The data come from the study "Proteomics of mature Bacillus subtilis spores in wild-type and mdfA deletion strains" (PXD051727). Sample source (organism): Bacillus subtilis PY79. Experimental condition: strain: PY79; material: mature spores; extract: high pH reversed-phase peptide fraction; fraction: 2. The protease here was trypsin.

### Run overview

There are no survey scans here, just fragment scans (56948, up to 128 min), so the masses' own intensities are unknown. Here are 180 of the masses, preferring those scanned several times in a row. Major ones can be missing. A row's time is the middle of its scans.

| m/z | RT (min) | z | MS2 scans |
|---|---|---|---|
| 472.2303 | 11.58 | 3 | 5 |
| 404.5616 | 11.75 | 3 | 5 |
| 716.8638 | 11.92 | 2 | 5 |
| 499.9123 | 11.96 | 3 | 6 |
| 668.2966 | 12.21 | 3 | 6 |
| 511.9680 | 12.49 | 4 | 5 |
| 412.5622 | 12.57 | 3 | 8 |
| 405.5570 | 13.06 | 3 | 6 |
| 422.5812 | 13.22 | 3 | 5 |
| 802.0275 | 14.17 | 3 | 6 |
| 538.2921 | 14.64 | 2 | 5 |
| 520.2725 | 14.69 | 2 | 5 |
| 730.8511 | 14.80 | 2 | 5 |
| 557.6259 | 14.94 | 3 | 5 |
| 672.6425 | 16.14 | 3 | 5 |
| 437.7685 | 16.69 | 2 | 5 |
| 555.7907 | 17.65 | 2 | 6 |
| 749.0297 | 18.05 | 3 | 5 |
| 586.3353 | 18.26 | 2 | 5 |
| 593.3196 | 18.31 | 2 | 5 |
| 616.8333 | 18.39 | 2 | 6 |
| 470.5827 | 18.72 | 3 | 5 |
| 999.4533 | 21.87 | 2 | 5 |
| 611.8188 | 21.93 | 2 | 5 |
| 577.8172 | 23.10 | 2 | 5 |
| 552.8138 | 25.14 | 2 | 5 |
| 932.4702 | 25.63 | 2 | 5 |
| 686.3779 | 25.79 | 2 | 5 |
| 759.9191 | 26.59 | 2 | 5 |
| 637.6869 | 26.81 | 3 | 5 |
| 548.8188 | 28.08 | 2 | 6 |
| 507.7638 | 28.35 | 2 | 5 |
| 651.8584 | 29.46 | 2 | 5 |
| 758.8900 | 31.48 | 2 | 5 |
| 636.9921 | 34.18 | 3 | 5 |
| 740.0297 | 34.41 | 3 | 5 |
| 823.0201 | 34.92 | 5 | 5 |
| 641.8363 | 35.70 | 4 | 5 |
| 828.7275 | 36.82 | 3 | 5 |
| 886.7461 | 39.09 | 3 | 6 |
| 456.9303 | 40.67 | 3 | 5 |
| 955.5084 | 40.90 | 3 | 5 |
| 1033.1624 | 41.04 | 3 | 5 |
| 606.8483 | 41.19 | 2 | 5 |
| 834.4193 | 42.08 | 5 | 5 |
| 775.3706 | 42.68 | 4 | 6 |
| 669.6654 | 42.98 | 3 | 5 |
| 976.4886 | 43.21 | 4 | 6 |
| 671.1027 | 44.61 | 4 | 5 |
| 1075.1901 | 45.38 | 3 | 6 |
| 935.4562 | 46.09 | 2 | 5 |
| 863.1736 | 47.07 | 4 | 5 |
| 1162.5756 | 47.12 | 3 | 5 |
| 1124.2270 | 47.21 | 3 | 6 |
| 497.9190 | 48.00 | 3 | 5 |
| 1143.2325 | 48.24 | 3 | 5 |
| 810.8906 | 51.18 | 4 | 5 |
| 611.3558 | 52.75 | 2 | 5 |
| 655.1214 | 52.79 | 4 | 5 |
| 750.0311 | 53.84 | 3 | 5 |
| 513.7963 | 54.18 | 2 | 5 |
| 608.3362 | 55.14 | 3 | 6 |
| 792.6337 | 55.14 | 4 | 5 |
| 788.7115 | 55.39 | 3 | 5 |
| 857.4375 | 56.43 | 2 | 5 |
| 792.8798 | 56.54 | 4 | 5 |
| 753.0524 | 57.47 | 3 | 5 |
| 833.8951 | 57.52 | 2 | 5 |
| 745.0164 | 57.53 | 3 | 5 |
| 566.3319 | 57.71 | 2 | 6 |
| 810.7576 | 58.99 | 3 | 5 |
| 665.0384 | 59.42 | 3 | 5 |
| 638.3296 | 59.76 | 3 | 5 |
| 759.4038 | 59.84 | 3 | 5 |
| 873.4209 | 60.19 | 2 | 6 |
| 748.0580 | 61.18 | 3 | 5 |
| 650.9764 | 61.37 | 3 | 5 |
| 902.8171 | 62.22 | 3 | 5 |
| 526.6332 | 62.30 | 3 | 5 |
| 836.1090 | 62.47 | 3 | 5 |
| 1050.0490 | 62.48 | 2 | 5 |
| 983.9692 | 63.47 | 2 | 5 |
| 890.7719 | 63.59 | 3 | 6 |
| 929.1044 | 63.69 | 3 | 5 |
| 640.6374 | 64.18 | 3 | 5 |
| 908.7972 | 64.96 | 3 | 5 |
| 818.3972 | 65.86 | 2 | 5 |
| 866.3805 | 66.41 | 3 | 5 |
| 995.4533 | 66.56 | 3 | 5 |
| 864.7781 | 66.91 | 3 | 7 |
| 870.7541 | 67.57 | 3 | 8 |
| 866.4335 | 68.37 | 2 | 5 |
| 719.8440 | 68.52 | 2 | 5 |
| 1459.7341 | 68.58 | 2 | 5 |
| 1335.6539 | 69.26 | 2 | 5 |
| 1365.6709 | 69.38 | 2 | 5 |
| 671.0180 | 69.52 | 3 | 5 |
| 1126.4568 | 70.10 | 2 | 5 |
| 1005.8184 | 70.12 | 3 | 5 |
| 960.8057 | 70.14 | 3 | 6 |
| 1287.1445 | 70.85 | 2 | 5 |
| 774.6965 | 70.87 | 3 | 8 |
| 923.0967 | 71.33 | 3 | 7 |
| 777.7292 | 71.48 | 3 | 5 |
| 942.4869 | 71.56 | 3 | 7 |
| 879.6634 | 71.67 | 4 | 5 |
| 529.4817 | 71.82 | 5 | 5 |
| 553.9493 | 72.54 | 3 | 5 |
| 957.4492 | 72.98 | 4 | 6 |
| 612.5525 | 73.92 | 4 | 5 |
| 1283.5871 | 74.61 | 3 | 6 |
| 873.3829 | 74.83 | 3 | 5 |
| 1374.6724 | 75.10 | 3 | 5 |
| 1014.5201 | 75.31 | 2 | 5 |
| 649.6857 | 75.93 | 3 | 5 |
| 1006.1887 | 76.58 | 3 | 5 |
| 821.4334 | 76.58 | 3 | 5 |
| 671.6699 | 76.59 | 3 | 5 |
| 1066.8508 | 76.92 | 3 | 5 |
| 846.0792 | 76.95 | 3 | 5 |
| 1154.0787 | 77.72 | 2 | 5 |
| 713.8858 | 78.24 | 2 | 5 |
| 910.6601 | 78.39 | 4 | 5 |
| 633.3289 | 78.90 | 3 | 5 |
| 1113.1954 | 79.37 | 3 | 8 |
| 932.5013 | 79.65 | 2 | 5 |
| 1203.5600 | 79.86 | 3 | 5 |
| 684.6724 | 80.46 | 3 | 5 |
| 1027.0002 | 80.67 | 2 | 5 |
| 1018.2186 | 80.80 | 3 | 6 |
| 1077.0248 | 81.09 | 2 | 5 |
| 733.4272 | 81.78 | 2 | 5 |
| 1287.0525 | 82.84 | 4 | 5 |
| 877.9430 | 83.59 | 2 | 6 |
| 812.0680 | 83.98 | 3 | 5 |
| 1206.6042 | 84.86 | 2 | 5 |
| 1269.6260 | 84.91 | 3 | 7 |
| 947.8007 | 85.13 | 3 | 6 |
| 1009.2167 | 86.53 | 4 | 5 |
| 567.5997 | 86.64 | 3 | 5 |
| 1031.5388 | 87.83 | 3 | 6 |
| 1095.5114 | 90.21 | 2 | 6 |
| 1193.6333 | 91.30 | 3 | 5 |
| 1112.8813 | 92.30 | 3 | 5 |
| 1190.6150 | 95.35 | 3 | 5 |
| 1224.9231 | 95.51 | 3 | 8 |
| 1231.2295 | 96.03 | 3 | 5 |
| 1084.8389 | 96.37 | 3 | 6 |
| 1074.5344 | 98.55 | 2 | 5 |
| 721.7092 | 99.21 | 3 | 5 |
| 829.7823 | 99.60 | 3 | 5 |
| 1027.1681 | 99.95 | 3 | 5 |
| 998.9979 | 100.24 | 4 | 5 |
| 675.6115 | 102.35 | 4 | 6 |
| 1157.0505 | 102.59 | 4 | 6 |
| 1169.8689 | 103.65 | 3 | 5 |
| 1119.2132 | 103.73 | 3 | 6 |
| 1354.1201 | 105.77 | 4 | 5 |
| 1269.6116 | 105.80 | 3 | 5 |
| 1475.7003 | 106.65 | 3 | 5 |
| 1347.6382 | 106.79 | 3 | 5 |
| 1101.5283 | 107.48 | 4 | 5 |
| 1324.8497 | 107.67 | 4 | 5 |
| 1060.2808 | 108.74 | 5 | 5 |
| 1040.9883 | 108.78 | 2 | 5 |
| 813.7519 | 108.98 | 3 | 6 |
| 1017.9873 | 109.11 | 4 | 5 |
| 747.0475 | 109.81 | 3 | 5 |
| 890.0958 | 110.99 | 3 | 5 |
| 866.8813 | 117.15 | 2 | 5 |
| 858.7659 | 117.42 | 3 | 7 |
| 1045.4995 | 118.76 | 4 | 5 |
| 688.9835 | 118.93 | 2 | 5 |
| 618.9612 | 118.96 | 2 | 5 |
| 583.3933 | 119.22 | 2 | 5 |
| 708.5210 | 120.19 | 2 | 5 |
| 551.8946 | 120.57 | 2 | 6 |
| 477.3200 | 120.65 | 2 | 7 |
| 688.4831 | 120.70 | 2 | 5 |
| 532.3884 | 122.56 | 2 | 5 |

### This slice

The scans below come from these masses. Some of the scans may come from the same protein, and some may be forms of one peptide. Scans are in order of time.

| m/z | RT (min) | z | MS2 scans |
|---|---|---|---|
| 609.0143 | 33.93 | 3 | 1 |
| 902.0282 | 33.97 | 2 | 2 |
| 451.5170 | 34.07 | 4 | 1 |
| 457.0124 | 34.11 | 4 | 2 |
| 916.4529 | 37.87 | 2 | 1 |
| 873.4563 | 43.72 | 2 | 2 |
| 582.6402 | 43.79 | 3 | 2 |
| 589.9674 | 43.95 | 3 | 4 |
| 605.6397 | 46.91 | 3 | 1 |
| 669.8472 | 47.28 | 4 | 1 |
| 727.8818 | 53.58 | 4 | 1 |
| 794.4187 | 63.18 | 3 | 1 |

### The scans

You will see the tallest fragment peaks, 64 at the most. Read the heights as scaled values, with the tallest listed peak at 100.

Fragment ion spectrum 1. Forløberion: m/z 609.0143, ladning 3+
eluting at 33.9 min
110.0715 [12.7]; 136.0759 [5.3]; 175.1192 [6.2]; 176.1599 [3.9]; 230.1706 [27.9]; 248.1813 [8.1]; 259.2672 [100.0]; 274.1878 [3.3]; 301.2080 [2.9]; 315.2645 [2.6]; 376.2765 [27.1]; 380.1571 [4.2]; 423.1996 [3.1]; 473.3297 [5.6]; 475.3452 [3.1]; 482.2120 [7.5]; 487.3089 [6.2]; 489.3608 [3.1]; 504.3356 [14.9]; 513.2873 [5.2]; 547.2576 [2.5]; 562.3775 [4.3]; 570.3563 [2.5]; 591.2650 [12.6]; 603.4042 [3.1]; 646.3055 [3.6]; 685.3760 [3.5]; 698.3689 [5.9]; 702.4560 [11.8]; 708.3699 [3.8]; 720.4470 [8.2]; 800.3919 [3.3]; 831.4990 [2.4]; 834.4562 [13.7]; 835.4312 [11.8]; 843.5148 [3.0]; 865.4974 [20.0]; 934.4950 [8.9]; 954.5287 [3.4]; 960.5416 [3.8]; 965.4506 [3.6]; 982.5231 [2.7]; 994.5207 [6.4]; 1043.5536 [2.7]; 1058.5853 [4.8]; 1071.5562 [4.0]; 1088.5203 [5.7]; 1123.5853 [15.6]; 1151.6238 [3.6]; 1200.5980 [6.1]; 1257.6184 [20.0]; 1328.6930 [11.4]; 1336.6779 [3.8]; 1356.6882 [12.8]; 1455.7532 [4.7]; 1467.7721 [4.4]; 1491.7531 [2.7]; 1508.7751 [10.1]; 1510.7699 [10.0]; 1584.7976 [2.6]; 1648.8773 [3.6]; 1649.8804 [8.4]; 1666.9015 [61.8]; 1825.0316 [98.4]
Explained peaks: 376.28: y1 +K(tmt) | 489.36: y2 +I | 865.50: y5 +PE(na)Q | 1123.59: y7 +EE | 702.46: b2 +(tmt)-K(tmt)D | 831.50: b3 +E | 960.54: b4 +E | 1336.68: b7 +PE(na)Q | 1825.03: precursor | 230.17: intact tag
ID: (tmt)-K(tmt)DEEPEQIK(tmt) plus a sodium ion in place of a proton (+21.982 Da), site not determined (0.40)

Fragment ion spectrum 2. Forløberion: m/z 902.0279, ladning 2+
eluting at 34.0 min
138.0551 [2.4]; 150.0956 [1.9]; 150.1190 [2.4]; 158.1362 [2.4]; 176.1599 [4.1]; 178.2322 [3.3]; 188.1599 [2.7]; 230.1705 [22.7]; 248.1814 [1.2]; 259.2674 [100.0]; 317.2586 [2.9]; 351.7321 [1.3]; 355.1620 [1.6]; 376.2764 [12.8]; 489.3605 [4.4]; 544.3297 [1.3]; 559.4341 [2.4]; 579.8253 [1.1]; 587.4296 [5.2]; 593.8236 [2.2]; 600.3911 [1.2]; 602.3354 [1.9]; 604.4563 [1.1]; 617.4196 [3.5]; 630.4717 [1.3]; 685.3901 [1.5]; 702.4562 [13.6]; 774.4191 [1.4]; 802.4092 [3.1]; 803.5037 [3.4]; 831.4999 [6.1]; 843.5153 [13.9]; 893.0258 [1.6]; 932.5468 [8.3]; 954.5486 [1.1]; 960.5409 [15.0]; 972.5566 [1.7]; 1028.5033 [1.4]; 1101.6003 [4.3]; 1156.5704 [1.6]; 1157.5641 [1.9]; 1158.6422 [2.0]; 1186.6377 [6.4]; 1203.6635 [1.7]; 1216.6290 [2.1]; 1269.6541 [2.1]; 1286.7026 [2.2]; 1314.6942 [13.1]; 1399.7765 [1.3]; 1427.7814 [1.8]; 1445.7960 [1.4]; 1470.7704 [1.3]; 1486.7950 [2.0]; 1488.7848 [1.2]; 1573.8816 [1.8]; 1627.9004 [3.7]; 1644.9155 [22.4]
Explained peaks: 376.28: y1 +K(tmt) | 489.36: y2 +I | 617.42: y3 +Q | 843.52: y5 +PE | 972.56: y6 +E | 1101.60: y7 +E | 1216.63: y8 +D | 587.43: b1 +(tmt)-K(tmt) | 702.46: b2 +D | 831.50: b3 +E | 960.54: b4 +E | 1186.64: b6 +PE | 593.82: b6^2 | 1314.69: b7 +Q | 1427.78: b8 +I | 600.39: y3-NH3 | 954.55: y6-H2O | 559.43: a1 | 803.50: a3 | 932.55: a4 | 1158.64: a6 | 1286.70: a7 | 1399.78: a8 | 893.03: precursor-H2O^2 | 355.16: int(PEQ) | 230.17: intact tag
ID: (tmt)-K(tmt)DEEPEQIK(tmt) (0.99)

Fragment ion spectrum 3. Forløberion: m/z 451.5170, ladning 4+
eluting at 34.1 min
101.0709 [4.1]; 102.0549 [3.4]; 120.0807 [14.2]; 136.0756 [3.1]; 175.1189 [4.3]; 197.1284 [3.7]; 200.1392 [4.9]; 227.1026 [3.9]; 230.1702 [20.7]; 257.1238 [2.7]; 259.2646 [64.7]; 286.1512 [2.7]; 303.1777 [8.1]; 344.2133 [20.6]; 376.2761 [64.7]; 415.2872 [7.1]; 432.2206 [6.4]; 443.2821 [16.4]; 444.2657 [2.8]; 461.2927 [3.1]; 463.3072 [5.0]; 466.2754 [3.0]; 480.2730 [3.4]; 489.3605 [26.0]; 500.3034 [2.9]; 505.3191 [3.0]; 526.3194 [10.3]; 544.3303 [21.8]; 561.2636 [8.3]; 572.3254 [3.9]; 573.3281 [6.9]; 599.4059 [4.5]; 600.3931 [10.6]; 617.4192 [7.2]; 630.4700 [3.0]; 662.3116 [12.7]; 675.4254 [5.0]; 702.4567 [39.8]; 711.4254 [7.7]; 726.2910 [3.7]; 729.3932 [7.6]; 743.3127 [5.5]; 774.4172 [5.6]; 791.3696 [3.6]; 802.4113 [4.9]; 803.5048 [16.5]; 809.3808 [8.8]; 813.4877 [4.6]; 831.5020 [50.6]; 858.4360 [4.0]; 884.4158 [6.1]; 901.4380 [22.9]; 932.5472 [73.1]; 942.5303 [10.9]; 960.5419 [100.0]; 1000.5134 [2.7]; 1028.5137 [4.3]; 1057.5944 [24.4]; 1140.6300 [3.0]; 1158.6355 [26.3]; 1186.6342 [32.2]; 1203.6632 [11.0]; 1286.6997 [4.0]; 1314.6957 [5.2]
The same neutral mass as scan 2, in a different charge state and at about the same time. Recurring here: scan 2's b2, b3, b4, b6, b7, y1, y2 and y3.
Explained peaks: 376.28: y1 +K(tmt) | 489.36: y2 +I | 617.42: y3 +Q | 702.46: b2 +(tmt)-K(tmt)D | 831.50: b3 +E | 960.54: b4 +E | 1057.59: b5 +P | 1186.63: b6 +E | 1314.70: b7 +Q | 599.41: y3-H2O | 600.39: y3-NH3 | 813.49: b3-H2O | 942.53: b4-H2O | 803.50: a3 | 932.55: a4 | 1158.64: a6 | 1286.70: a7 | 227.10: int(EP) | 101.07: imm Q | 102.05: imm E | 230.17: intact tag
ID: (tmt)-K(tmt)DEEPEQIK(tmt) (0.99)

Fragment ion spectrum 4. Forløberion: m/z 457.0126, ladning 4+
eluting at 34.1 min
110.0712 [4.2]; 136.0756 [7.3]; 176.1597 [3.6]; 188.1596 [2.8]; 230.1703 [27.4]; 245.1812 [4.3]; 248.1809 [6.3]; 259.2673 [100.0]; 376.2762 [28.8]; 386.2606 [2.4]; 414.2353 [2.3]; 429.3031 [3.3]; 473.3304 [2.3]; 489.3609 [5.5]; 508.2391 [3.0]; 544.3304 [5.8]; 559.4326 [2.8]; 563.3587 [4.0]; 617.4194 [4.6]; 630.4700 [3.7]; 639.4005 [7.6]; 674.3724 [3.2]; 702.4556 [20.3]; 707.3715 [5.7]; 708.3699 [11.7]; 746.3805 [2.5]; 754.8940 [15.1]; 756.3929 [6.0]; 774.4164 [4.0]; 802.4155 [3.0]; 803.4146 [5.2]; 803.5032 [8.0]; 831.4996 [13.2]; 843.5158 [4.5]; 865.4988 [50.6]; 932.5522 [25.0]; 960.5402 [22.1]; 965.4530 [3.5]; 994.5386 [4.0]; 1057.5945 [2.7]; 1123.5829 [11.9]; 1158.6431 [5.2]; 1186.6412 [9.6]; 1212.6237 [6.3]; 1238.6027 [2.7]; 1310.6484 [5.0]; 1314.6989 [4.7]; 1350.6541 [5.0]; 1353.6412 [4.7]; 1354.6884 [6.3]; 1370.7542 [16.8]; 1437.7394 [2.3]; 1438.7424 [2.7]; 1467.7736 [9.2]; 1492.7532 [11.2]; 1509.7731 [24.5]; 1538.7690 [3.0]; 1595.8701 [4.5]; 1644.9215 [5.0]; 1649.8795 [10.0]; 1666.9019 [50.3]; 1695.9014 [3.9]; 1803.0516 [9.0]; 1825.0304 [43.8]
Compared with scan 2, this peptide measures about 21.98 Da heavier. Shared peaks include scan 2's b2, b3, b4, y1, y2 and y3. Moved by the same mass: that scan's y5 to 865.50, y6 to 994.54, y7 to 1123.58, y8 to 1238.60.
Explained peaks: 376.28: y1 +K(tmt) | 489.36: y2 +I | 245.18: y2^2 | 617.42: y3 +Q | 865.50: y5 +PE(na) | 994.54: y6 +E | 1123.58: y7 +E | 1238.60: y8 +D | 702.46: b2 +(tmt)-K(tmt)D | 831.50: b3 +E | 960.54: b4 +E | 1057.59: b5 +P | 559.43: a1 | 803.50: a3 | 932.55: a4 | 1825.03: precursor | 230.17: intact tag
ID: (tmt)-K(tmt)DEEPEQIK(tmt) + a sodium ion in place of a proton (+21.982 Da) (site open) (0.90)

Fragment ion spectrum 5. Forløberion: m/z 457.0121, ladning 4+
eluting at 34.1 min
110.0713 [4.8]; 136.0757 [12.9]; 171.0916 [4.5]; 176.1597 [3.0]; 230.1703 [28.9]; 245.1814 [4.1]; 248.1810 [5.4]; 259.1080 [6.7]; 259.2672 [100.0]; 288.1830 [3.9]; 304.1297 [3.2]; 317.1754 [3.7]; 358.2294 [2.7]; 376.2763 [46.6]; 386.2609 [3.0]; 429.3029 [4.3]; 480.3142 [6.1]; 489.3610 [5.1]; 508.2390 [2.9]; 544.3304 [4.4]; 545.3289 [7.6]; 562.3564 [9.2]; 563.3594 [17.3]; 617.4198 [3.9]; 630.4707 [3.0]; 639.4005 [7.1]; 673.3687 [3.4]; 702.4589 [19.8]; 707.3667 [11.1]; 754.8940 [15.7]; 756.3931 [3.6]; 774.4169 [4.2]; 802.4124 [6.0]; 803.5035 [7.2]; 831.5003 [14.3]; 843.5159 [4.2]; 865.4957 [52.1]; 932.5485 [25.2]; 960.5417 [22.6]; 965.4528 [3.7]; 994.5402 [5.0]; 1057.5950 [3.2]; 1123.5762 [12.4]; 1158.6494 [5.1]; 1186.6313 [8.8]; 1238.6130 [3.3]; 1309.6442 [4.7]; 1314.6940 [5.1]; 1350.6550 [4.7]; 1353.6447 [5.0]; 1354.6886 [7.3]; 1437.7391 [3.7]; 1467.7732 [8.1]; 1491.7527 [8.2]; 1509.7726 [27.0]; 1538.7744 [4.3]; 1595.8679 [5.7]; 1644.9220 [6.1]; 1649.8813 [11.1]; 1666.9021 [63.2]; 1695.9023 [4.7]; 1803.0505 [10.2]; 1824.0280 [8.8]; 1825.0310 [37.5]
Same precursor as scan 4 and at about the same time. The peaks in common include scan 4's y1, y2, y2^2, y3, y5, y6, y7 and y8.
Explained peaks: 376.28: y1 +K(tmt) | 489.36: y2 +I | 245.18: y2^2 | 617.42: y3 +Q | 865.50: y5 +PE(na) | 994.54: y6 +E | 1123.58: y7 +E | 1238.61: y8 +D | 702.46: b2 +(tmt)-K(tmt)D | 831.50: b3 +E | 960.54: b4 +E | 1057.60: b5 +P | 803.50: a3 | 932.55: a4 | 1825.03: precursor | 230.17: intact tag
ID: (tmt)-K(tmt)DEEPEQIK(tmt) and a sodium ion in place of a proton (+21.982 Da), position not fixed by the fragments (0.90)

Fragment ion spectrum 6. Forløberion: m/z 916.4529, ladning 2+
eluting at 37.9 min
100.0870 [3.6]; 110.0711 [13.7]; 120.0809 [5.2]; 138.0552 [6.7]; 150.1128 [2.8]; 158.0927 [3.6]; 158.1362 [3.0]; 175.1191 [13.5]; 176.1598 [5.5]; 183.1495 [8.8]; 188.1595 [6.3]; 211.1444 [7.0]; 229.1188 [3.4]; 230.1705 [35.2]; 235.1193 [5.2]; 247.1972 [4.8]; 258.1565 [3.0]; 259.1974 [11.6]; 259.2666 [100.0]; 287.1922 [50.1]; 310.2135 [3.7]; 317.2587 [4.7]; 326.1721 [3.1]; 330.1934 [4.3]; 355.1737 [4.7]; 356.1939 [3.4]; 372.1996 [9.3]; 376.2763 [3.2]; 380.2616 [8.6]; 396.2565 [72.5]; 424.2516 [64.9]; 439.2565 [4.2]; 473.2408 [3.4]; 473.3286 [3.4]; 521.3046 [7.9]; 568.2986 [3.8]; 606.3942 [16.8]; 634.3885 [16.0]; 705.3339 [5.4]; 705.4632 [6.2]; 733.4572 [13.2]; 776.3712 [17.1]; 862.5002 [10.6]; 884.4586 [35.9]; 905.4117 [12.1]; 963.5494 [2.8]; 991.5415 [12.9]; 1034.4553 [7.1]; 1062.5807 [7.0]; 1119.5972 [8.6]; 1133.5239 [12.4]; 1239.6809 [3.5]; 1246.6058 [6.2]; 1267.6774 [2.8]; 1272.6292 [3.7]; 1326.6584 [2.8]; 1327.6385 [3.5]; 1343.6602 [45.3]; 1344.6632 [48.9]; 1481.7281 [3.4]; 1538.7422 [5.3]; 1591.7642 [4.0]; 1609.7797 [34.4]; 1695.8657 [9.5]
Explained peaks: 175.12: y1 +R | 287.19: b1 +(tmt)-G | 424.25: b2 +H | 521.30: b3 +P | 634.39: b4 +I | 733.46: b5 +V | 862.50: b6 +E | 991.54: b7 +E | 1062.58: b8 +A | 1119.60: b9 +G | 158.09: y1-NH3 | 258.16: y2-CH4SO | 372.20: y3-CH4SO | 705.33: y6-CH4SO | 776.37: y7-CH4SO | 905.41: y8-CH4SO | 1034.46: y9-CH4SO | 1133.52: y10-CH4SO | 1246.61: y11-CH4SO | 1343.66: y12-CH4SO | 259.20: a1 | 396.26: a2 | 606.39: a4 | 705.46: a5 | 963.55: a7 | 310.21: int(PIV) | 439.26: int(PIVE) | 568.30: int(PIVEE) | 110.07: imm H | 120.08: imm F | 230.17: intact tag | 1344.66: y12-CH4SO isotope
ID: (tmt)-GHPIVEEAGFENM(ox)R picked at isotope +1 (0.99)

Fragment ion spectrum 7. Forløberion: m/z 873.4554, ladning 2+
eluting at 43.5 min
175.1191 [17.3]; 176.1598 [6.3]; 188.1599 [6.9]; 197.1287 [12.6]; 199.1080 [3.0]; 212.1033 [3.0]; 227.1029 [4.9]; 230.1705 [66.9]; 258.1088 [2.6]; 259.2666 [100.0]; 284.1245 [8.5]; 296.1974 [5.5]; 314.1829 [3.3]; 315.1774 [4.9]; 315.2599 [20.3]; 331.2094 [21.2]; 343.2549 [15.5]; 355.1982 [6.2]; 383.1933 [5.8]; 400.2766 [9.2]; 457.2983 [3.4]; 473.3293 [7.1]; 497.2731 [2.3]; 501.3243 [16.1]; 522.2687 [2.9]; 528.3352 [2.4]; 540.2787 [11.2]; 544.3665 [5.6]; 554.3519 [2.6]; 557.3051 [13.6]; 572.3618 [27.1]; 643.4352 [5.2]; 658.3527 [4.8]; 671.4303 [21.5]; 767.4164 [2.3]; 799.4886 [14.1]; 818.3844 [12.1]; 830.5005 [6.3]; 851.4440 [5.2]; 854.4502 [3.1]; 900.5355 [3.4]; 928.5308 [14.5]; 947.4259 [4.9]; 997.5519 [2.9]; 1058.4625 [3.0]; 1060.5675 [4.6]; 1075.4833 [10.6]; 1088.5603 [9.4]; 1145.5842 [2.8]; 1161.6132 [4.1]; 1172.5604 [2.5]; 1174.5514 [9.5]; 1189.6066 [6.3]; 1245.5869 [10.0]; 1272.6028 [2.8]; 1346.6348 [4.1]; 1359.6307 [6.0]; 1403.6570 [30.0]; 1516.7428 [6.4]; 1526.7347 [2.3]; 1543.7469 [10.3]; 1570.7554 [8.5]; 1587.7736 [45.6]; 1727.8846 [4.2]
Explained peaks: 175.12: y1 +R | 331.21: y3 +GV | 557.31: y5 +PE | 658.35: y6 +T | 818.38: y7 +C(cam) | 947.43: y8 +E | 1075.48: y9 +Q | 1174.55: y10 +V | 1245.59: y11 +A | 1346.63: y12 +T | 1403.66: y13 +G | 343.25: b1 +(tmt)-I | 400.28: b2 +G | 501.32: b3 +T | 572.36: b4 +A | 671.43: b5 +V | 799.49: b6 +Q | 928.53: b7 +E | 1088.56: b8 +C(cam) | 1189.61: b9 +T | 314.18: y3-NH3 | 540.28: y5-NH3 | 1058.46: y9-NH3 | 554.35: b4-H2O | 315.26: a1 | 473.33: a3 | 544.37: a4 | 643.44: a5 | 900.54: a7 | 1060.57: a8 | 1161.61: a9 | 199.11: int(TP) | 227.10: int(PE) | 258.11: int(QE) | 284.12: int(PEG) | 383.19: int(PEGV) | 230.17: intact tag
ID: (tmt)-IGTAVQEC(cam)TPEGVR (0.99)

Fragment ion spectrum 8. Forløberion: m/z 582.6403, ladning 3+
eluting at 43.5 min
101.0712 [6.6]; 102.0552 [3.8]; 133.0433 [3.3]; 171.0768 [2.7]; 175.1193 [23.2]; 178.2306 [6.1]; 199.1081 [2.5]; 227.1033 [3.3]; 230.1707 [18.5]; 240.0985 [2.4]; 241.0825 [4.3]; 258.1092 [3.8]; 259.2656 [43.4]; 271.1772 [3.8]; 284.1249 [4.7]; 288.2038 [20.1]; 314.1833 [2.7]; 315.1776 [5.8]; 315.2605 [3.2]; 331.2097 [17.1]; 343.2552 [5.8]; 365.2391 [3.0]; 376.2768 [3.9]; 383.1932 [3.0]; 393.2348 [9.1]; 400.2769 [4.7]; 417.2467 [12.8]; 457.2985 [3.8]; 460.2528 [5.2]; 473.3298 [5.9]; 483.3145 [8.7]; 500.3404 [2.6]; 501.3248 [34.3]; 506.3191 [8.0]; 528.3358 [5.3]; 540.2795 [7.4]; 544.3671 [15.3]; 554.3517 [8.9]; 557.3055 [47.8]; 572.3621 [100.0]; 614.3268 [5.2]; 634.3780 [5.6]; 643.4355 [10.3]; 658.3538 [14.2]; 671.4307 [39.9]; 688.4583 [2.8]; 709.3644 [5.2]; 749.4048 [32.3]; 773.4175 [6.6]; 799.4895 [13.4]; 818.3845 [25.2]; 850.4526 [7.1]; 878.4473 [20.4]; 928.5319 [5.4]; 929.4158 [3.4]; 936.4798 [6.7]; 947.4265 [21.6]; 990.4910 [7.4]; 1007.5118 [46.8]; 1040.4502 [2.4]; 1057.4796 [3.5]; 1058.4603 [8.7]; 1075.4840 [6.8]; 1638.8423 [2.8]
The same neutral mass as scan 7, at another charge and at about the same time. The peaks in common include that scan's b7, y1, y3, y5, y6, y7, y8 and y9.
Explained peaks: 175.12: y1 +R | 331.21: y3 +GV | 460.25: y4 +E | 557.31: y5 +P | 658.35: y6 +T | 818.38: y7 +C(cam) | 947.43: y8 +E | 1075.48: y9 +Q | 343.26: b1 +(tmt)-I | 400.28: b2 +G | 501.32: b3 +T | 572.36: b4 +A | 671.43: b5 +V | 799.49: b6 +Q | 928.53: b7 +E | 314.18: y3-NH3 | 540.28: y5-NH3 | 929.42: y8-H2O | 1057.48: y9-H2O | 1058.46: y9-NH3 | 483.31: b3-H2O | 554.35: b4-H2O | 315.26: a1 | 473.33: a3 | 544.37: a4 | 643.44: a5 | 199.11: int(TP) | 227.10: int(PE) | 240.10: int(QE-H2O) | 258.11: int(QE) | 284.12: int(PEG) | 383.19: int(PEGV) | 101.07: imm Q | 102.06: imm E | 133.04: imm C(cam) | 230.17: intact tag
ID: (tmt)-IGTAVQEC(cam)TPEGVR (0.99)

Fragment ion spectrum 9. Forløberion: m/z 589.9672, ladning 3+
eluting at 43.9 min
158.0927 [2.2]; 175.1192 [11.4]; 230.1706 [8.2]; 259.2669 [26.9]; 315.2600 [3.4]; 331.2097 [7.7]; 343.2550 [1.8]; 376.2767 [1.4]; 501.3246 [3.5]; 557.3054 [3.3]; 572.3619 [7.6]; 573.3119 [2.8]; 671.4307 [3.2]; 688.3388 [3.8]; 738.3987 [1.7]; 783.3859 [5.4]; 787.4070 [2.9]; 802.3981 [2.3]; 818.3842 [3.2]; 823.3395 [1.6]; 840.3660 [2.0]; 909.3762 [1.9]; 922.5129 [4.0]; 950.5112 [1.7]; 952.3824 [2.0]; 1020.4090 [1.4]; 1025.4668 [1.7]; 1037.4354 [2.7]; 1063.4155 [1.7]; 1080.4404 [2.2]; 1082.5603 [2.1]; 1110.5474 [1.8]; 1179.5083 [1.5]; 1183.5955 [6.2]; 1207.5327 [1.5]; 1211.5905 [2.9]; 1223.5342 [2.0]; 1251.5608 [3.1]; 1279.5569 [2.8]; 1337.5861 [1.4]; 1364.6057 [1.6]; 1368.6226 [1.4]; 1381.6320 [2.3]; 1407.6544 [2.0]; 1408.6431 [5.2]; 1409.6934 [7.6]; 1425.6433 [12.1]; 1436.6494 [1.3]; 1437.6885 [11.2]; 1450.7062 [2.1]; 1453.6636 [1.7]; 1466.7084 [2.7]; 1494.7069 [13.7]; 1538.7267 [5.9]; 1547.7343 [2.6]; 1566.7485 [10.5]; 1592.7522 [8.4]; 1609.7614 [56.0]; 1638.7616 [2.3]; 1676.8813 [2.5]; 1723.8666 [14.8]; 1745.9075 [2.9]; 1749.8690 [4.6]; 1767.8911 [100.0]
Against scan 8, this peptide measures about 21.98 Da heavier. Shared peaks include scan 8's b1, b3, b4, b5, y1, y3, y5 and y7. Shifted by that mass: that scan's b7 to 950.51.
Explained peaks: 175.12: y1 +R | 331.21: y3 +GV | 557.31: y5 +PE | 818.38: y7 +C(cam)T | 1368.62: y12 | 1425.64: y13 +G | 343.26: b1 +(tmt)-I | 501.32: b3 +GT | 572.36: b4 +A | 671.43: b5 +V | 950.51: b7 +QE(na) | 1110.55: b8 +C(cam) | 1211.59: b9 +T | 1437.69: b11 +PE | 1494.71: b12 +G | 158.09: y1-NH3 | 952.38: y8-NH3 | 1080.44: y9-NH3 | 1179.51: y10-NH3 | 315.26: a1 | 922.51: a7 | 1183.60: a9 | 1409.69: a11 | 1466.71: a12 | 1767.89: precursor | 230.17: intact tag
ID: (tmt)-IGTAVQEC(cam)TPEGVR + a sodium ion in place of a proton (+21.982 Da) (site open) (0.90)

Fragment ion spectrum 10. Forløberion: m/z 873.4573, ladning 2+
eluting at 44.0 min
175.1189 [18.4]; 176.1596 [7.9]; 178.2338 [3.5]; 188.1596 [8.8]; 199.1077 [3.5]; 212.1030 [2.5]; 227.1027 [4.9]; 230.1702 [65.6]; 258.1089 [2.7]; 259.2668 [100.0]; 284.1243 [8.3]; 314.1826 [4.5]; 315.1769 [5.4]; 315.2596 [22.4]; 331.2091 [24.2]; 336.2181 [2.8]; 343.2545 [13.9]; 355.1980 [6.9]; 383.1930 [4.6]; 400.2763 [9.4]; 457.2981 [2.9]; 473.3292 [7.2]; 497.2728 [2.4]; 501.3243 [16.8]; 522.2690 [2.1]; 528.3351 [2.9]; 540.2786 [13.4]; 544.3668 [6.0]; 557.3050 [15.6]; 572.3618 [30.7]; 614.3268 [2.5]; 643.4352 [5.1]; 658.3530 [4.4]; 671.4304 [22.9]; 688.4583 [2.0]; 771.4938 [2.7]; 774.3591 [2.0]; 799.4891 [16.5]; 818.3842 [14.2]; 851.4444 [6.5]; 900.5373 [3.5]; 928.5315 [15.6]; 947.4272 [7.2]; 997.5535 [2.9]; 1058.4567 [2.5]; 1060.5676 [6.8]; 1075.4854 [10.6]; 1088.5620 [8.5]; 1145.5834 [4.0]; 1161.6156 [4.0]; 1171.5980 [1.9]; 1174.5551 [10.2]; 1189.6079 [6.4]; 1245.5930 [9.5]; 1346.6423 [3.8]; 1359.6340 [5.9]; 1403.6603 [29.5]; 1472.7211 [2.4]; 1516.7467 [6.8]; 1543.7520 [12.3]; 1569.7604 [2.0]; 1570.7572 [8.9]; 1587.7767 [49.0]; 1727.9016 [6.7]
The same neutral mass as scan 8, in a different charge state and at about the same time. Recurring here: scan 8's b7, y1, y3, y5, y6, y7, y8 and y9.
Explained peaks: 175.12: y1 +R | 331.21: y3 +GV | 557.31: y5 +PE | 658.35: y6 +T | 818.38: y7 +C(cam) | 947.43: y8 +E | 1075.49: y9 +Q | 1174.56: y10 +V | 1245.59: y11 +A | 1346.64: y12 +T | 1403.66: y13 +G | 343.25: b1 +(tmt)-I | 400.28: b2 +G | 501.32: b3 +T | 572.36: b4 +A | 671.43: b5 +V | 799.49: b6 +Q | 928.53: b7 +E | 1088.56: b8 +C(cam) | 1189.61: b9 +T | 1472.72: b12 +PEG | 314.18: y3-NH3 | 540.28: y5-NH3 | 1058.46: y9-NH3 | 1171.60: b9-H2O | 315.26: a1 | 473.33: a3 | 544.37: a4 | 643.44: a5 | 771.49: a6 | 900.54: a7 | 1060.57: a8 | 1161.62: a9 | 199.11: int(TP) | 227.10: int(PE) | 258.11: int(QE) | 284.12: int(PEG) | 383.19: int(PEGV) | 230.17: intact tag
ID: (tmt)-IGTAVQEC(cam)TPEGVR (0.99)

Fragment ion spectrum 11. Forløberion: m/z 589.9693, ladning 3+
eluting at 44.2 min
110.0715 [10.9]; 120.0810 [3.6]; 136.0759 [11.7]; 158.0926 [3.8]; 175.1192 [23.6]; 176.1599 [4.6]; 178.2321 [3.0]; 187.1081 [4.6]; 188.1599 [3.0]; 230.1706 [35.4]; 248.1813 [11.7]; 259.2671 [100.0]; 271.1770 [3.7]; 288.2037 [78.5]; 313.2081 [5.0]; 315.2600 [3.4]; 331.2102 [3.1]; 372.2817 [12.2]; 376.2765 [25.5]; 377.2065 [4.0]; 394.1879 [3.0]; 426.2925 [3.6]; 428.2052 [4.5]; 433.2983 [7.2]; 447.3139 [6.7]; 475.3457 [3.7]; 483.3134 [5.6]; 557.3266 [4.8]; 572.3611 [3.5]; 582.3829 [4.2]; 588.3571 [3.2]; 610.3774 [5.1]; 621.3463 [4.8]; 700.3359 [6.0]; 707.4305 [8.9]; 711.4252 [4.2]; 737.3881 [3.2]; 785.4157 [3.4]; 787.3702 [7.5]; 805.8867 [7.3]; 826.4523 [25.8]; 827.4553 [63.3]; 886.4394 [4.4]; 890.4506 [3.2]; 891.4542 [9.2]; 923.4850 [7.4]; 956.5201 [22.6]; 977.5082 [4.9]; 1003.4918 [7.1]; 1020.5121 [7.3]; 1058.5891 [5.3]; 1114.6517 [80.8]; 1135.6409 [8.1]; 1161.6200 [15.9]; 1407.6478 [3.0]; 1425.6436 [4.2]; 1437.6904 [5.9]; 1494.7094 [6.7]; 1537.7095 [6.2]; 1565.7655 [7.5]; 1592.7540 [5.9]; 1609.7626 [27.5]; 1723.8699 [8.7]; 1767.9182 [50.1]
Same neutral mass and time as scan 9, whose b4, b11, b12, y3 and y13 recur. So it is probably the same peptide, although on its own this scan gives no match.
Explained peaks: -
ID: unassigned

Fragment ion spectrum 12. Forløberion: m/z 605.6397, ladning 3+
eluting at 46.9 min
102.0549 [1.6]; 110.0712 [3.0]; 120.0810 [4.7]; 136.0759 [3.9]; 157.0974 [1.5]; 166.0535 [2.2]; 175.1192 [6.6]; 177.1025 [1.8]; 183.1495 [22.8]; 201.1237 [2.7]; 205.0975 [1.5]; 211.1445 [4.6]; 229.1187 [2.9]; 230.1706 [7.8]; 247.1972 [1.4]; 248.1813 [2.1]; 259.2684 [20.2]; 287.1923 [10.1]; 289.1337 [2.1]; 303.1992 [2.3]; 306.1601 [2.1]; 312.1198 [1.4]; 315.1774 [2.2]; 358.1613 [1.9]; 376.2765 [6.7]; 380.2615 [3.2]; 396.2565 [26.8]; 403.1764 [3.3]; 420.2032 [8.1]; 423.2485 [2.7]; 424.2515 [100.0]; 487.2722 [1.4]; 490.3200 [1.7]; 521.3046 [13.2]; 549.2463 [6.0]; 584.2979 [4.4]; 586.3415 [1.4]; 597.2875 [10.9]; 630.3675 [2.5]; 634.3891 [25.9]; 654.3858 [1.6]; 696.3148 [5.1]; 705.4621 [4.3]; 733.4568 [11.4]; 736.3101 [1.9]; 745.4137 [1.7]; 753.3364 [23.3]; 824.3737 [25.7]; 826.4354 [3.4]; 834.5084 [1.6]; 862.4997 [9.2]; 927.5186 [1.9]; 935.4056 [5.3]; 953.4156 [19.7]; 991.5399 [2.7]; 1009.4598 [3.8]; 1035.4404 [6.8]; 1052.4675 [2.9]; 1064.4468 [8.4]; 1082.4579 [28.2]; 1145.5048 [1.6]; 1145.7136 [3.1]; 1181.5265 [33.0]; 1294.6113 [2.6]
Explained peaks: 175.12: y1 +R | 306.16: y2 +M | 420.20: y3 +N | 549.25: y4 +E | 696.31: y5 +F | 753.34: y6 +G | 824.37: y7 +A | 953.42: y8 +E | 1082.46: y9 +E | 1181.53: y10 +V | 1294.61: y11 +I | 287.19: b1 +(tmt)-G | 424.25: b2 +H | 521.30: b3 +P | 634.39: b4 +I | 733.46: b5 +V | 862.50: b6 +E | 991.54: b7 +E | 289.13: y2-NH3 | 403.18: y3-NH3 | 736.31: y6-NH3 | 935.41: y8-H2O | 1064.45: y9-H2O | 487.27: b7-H2O^2 | 396.26: a2 | 705.46: a5 | 834.51: a6 | 177.10: int(GF-CO) | 183.15: int(PI-CO) | 201.12: int(VE-CO) | 205.10: int(GF) | 211.14: int(PI) | 229.12: int(VE) | 358.16: int(VEE) | 102.05: imm E | 110.07: imm H | 120.08: imm F | 230.17: intact tag
ID: (tmt)-GHPIVEEAGFENMR (0.99)

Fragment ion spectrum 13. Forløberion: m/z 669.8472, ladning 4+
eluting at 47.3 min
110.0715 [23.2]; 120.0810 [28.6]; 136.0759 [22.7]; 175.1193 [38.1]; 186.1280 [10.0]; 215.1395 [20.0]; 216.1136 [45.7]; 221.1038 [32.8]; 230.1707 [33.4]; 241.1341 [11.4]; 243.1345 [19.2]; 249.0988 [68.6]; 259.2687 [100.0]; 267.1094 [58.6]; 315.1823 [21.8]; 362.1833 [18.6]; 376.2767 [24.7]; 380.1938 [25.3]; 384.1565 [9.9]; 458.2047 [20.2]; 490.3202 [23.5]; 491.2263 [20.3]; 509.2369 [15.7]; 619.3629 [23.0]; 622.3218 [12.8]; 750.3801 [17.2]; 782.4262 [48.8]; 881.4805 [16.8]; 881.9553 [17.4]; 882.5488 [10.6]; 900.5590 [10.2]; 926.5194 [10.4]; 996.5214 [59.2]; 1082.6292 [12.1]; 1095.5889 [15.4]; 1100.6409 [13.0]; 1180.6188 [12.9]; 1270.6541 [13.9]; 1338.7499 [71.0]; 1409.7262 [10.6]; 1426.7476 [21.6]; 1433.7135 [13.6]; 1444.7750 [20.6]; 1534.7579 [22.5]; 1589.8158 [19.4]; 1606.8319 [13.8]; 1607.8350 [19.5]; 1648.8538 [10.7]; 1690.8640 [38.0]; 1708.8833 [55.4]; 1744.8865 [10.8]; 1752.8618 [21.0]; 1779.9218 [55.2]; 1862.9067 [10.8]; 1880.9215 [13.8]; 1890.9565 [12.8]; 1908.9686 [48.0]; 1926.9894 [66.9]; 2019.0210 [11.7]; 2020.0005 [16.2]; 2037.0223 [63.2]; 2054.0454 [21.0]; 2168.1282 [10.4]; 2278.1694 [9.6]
Explained peaks: 175.12: y1 +R | 900.56: y5 | 1100.64: y7 +AE | 1444.78: y10 +NTE | 1607.84: y11 +Y | 1708.88: y12 +T | 1779.92: y13 +A | 1926.99: y14 +F | 2168.13: y16 +LQ | 267.11: b2 +EH | 380.19: b3 +I | 509.24: b4 +E | 622.32: b5 +L | 750.38: b6 +Q | 882.55: y5-H2O | 1082.63: y7-H2O | 1589.82: y11-H2O | 1690.86: y12-H2O | 881.96: y13-NH3^2 | 1908.97: y14-H2O | 2037.02: y15-H2O | 249.10: b2-H2O | 362.18: b3-H2O | 491.23: b4-H2O | 215.14: int(IE-CO) | 243.13: int(IE) | 110.07: imm H | 120.08: imm F | 136.08: imm Y | 230.17: intact tag
ID: EHIELQFATYNTEAEK(tmt)RPDR (0.99)

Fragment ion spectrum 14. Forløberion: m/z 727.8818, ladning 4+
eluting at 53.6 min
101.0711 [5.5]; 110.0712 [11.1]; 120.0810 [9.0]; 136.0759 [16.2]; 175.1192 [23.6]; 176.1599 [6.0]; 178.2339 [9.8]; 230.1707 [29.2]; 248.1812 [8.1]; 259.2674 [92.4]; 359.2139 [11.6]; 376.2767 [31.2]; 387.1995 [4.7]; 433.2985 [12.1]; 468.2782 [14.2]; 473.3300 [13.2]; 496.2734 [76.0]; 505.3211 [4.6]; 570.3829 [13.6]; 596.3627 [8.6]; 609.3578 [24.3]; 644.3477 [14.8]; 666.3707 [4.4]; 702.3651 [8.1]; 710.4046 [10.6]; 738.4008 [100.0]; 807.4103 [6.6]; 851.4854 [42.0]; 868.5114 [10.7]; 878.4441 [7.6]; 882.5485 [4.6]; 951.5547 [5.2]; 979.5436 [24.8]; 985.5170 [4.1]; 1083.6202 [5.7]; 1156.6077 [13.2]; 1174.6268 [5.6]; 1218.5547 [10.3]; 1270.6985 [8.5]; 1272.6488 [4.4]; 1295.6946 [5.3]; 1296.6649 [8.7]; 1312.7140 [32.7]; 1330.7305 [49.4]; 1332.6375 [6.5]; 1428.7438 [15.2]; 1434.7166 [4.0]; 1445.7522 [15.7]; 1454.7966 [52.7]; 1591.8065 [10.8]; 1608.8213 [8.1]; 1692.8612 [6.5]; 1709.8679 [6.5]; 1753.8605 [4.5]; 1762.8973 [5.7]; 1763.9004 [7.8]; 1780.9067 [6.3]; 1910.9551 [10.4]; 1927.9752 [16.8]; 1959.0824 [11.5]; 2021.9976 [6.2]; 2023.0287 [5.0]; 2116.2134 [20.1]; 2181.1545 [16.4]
Explained peaks: 175.12: y1 +R | 387.20: y3 +PD | 1330.73: y9 | 1445.75: y10 +N(deam) | 1608.82: y11 +Y | 1709.87: y12 +T | 1780.91: y13 +A | 1927.98: y14 +F | 359.21: b1 +(tmt)-E | 496.27: b2 +H | 609.36: b3 +I | 738.40: b4 +E | 851.49: b5 +L | 979.54: b6 +Q | 882.55: y5-H2O | 1083.62: y7-NH3 | 1312.71: y9-H2O | 1428.74: y10-NH3 | 1591.81: y11-NH3 | 1762.90: y13-H2O | 1910.96: y14-NH3 | 468.28: a2 | 710.40: a4 | 951.55: a6 | 101.07: imm Q | 110.07: imm H | 120.08: imm F | 136.08: imm Y | 230.17: intact tag | 1763.90: y13-H2O isotope
ID: (tmt)-EHIELQFATYN(deam)TEAEK(tmt)RPDR picked at isotope +2 (0.90)

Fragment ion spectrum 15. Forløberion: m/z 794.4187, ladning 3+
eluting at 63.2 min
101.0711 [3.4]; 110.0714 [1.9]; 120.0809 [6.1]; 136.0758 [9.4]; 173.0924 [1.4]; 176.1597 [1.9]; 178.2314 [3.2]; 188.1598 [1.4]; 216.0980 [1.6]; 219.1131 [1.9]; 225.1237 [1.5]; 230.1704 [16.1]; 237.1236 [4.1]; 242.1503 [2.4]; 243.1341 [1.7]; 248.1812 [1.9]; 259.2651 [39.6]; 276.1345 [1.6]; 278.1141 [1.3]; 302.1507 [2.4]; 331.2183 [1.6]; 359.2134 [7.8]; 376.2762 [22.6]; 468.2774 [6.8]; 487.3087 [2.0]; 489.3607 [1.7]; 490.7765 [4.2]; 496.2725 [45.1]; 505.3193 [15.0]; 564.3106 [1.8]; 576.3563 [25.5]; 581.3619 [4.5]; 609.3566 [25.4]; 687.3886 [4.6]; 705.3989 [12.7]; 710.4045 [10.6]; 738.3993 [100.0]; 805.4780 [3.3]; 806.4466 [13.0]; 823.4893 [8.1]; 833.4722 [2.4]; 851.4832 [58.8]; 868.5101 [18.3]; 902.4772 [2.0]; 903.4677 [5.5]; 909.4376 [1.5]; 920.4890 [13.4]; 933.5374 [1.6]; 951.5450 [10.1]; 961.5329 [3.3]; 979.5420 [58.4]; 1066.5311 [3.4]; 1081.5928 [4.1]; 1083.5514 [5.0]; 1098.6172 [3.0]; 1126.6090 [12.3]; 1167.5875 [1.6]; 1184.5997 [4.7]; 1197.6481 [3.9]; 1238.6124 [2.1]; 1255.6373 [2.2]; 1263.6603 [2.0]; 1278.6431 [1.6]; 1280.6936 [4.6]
Explained peaks: 376.28: y1 +K(tmt) | 505.32: y2 +E | 576.36: y3 +A | 705.40: y4 +E | 806.45: y5 +T | 920.49: y6 +N | 1083.55: y7 +Y | 1184.60: y8 +T | 1255.64: y9 +A | 359.21: b1 +(tmt)-E | 496.27: b2 +H | 609.36: b3 +I | 738.40: b4 +E | 851.48: b5 +L | 979.54: b6 +Q | 1126.61: b7 +F | 1197.65: b8 +A | 487.31: y2-H2O | 687.39: y4-H2O | 902.48: y6-H2O | 903.47: y6-NH3 | 1066.53: y7-NH3 | 1238.61: y9-NH3 | 833.47: b5-H2O | 961.53: b6-H2O | 1280.69: b9-H2O | 331.22: a1 | 468.28: a2 | 581.36: a3 | 710.40: a4 | 823.49: a5 | 951.55: a6 | 1098.62: a7 | 173.09: int(AT) | 216.10: int(NT) | 219.11: int(FA) | 225.12: int(IE-H2O) | 242.15: int(LQ) | 243.13: int(IE) | 276.13: int(QF) | 278.11: int(YN) | 101.07: imm Q | 110.07: imm H | 120.08: imm F | 136.08: imm Y | 230.17: intact tag
ID: (tmt)-EHIELQFATYNTEAEK(tmt) (0.99)

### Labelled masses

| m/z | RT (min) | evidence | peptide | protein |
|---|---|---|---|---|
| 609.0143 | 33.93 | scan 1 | (tmt)-K(tmt)DEEPEQIK(tmt) with a sodium ion in place of a proton (+21.982 Da) (unlocalised) (only a guess) | yumB, if the peptide is right |
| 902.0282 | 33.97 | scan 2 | (tmt)-K(tmt)DEEPEQIK(tmt) | yumB |
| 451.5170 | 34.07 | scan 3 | (tmt)-K(tmt)DEEPEQIK(tmt) | yumB |
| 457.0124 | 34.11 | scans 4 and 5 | (tmt)-K(tmt)DEEPEQIK(tmt) with a sodium ion in place of a proton (+21.982 Da); the site is not settled | yumB |
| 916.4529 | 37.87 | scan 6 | (tmt)-GHPIVEEAGFENM(ox)R picked at isotope +1 | yumB |
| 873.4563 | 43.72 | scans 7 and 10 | (tmt)-IGTAVQEC(cam)TPEGVR | yumB |
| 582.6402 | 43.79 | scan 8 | (tmt)-IGTAVQEC(cam)TPEGVR | yumB |
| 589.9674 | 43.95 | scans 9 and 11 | (tmt)-IGTAVQEC(cam)TPEGVR plus a sodium ion in place of a proton (+21.982 Da), site not determined | yumB |
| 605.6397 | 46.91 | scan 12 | (tmt)-GHPIVEEAGFENMR | yumB |
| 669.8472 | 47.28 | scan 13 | EHIELQFATYNTEAEK(tmt)RPDR | yumB |
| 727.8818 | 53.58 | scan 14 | (tmt)-EHIELQFATYN(deam)TEAEK(tmt)RPDR picked at isotope +2 | yumB |
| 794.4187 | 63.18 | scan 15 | (tmt)-EHIELQFATYNTEAEK(tmt) | yumB |

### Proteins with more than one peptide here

- Scans 2, 3, 4, 5, 6, 7, 8, 9, 10, 12, 13, 14 and 15: 5 peptides of NADH dehydrogenase-like protein YumB (yumB, O05267). These scans cover residues 139-158, 231-244, 248-256 and 268-281 of its 406 residues. Scan 1 may belong here too.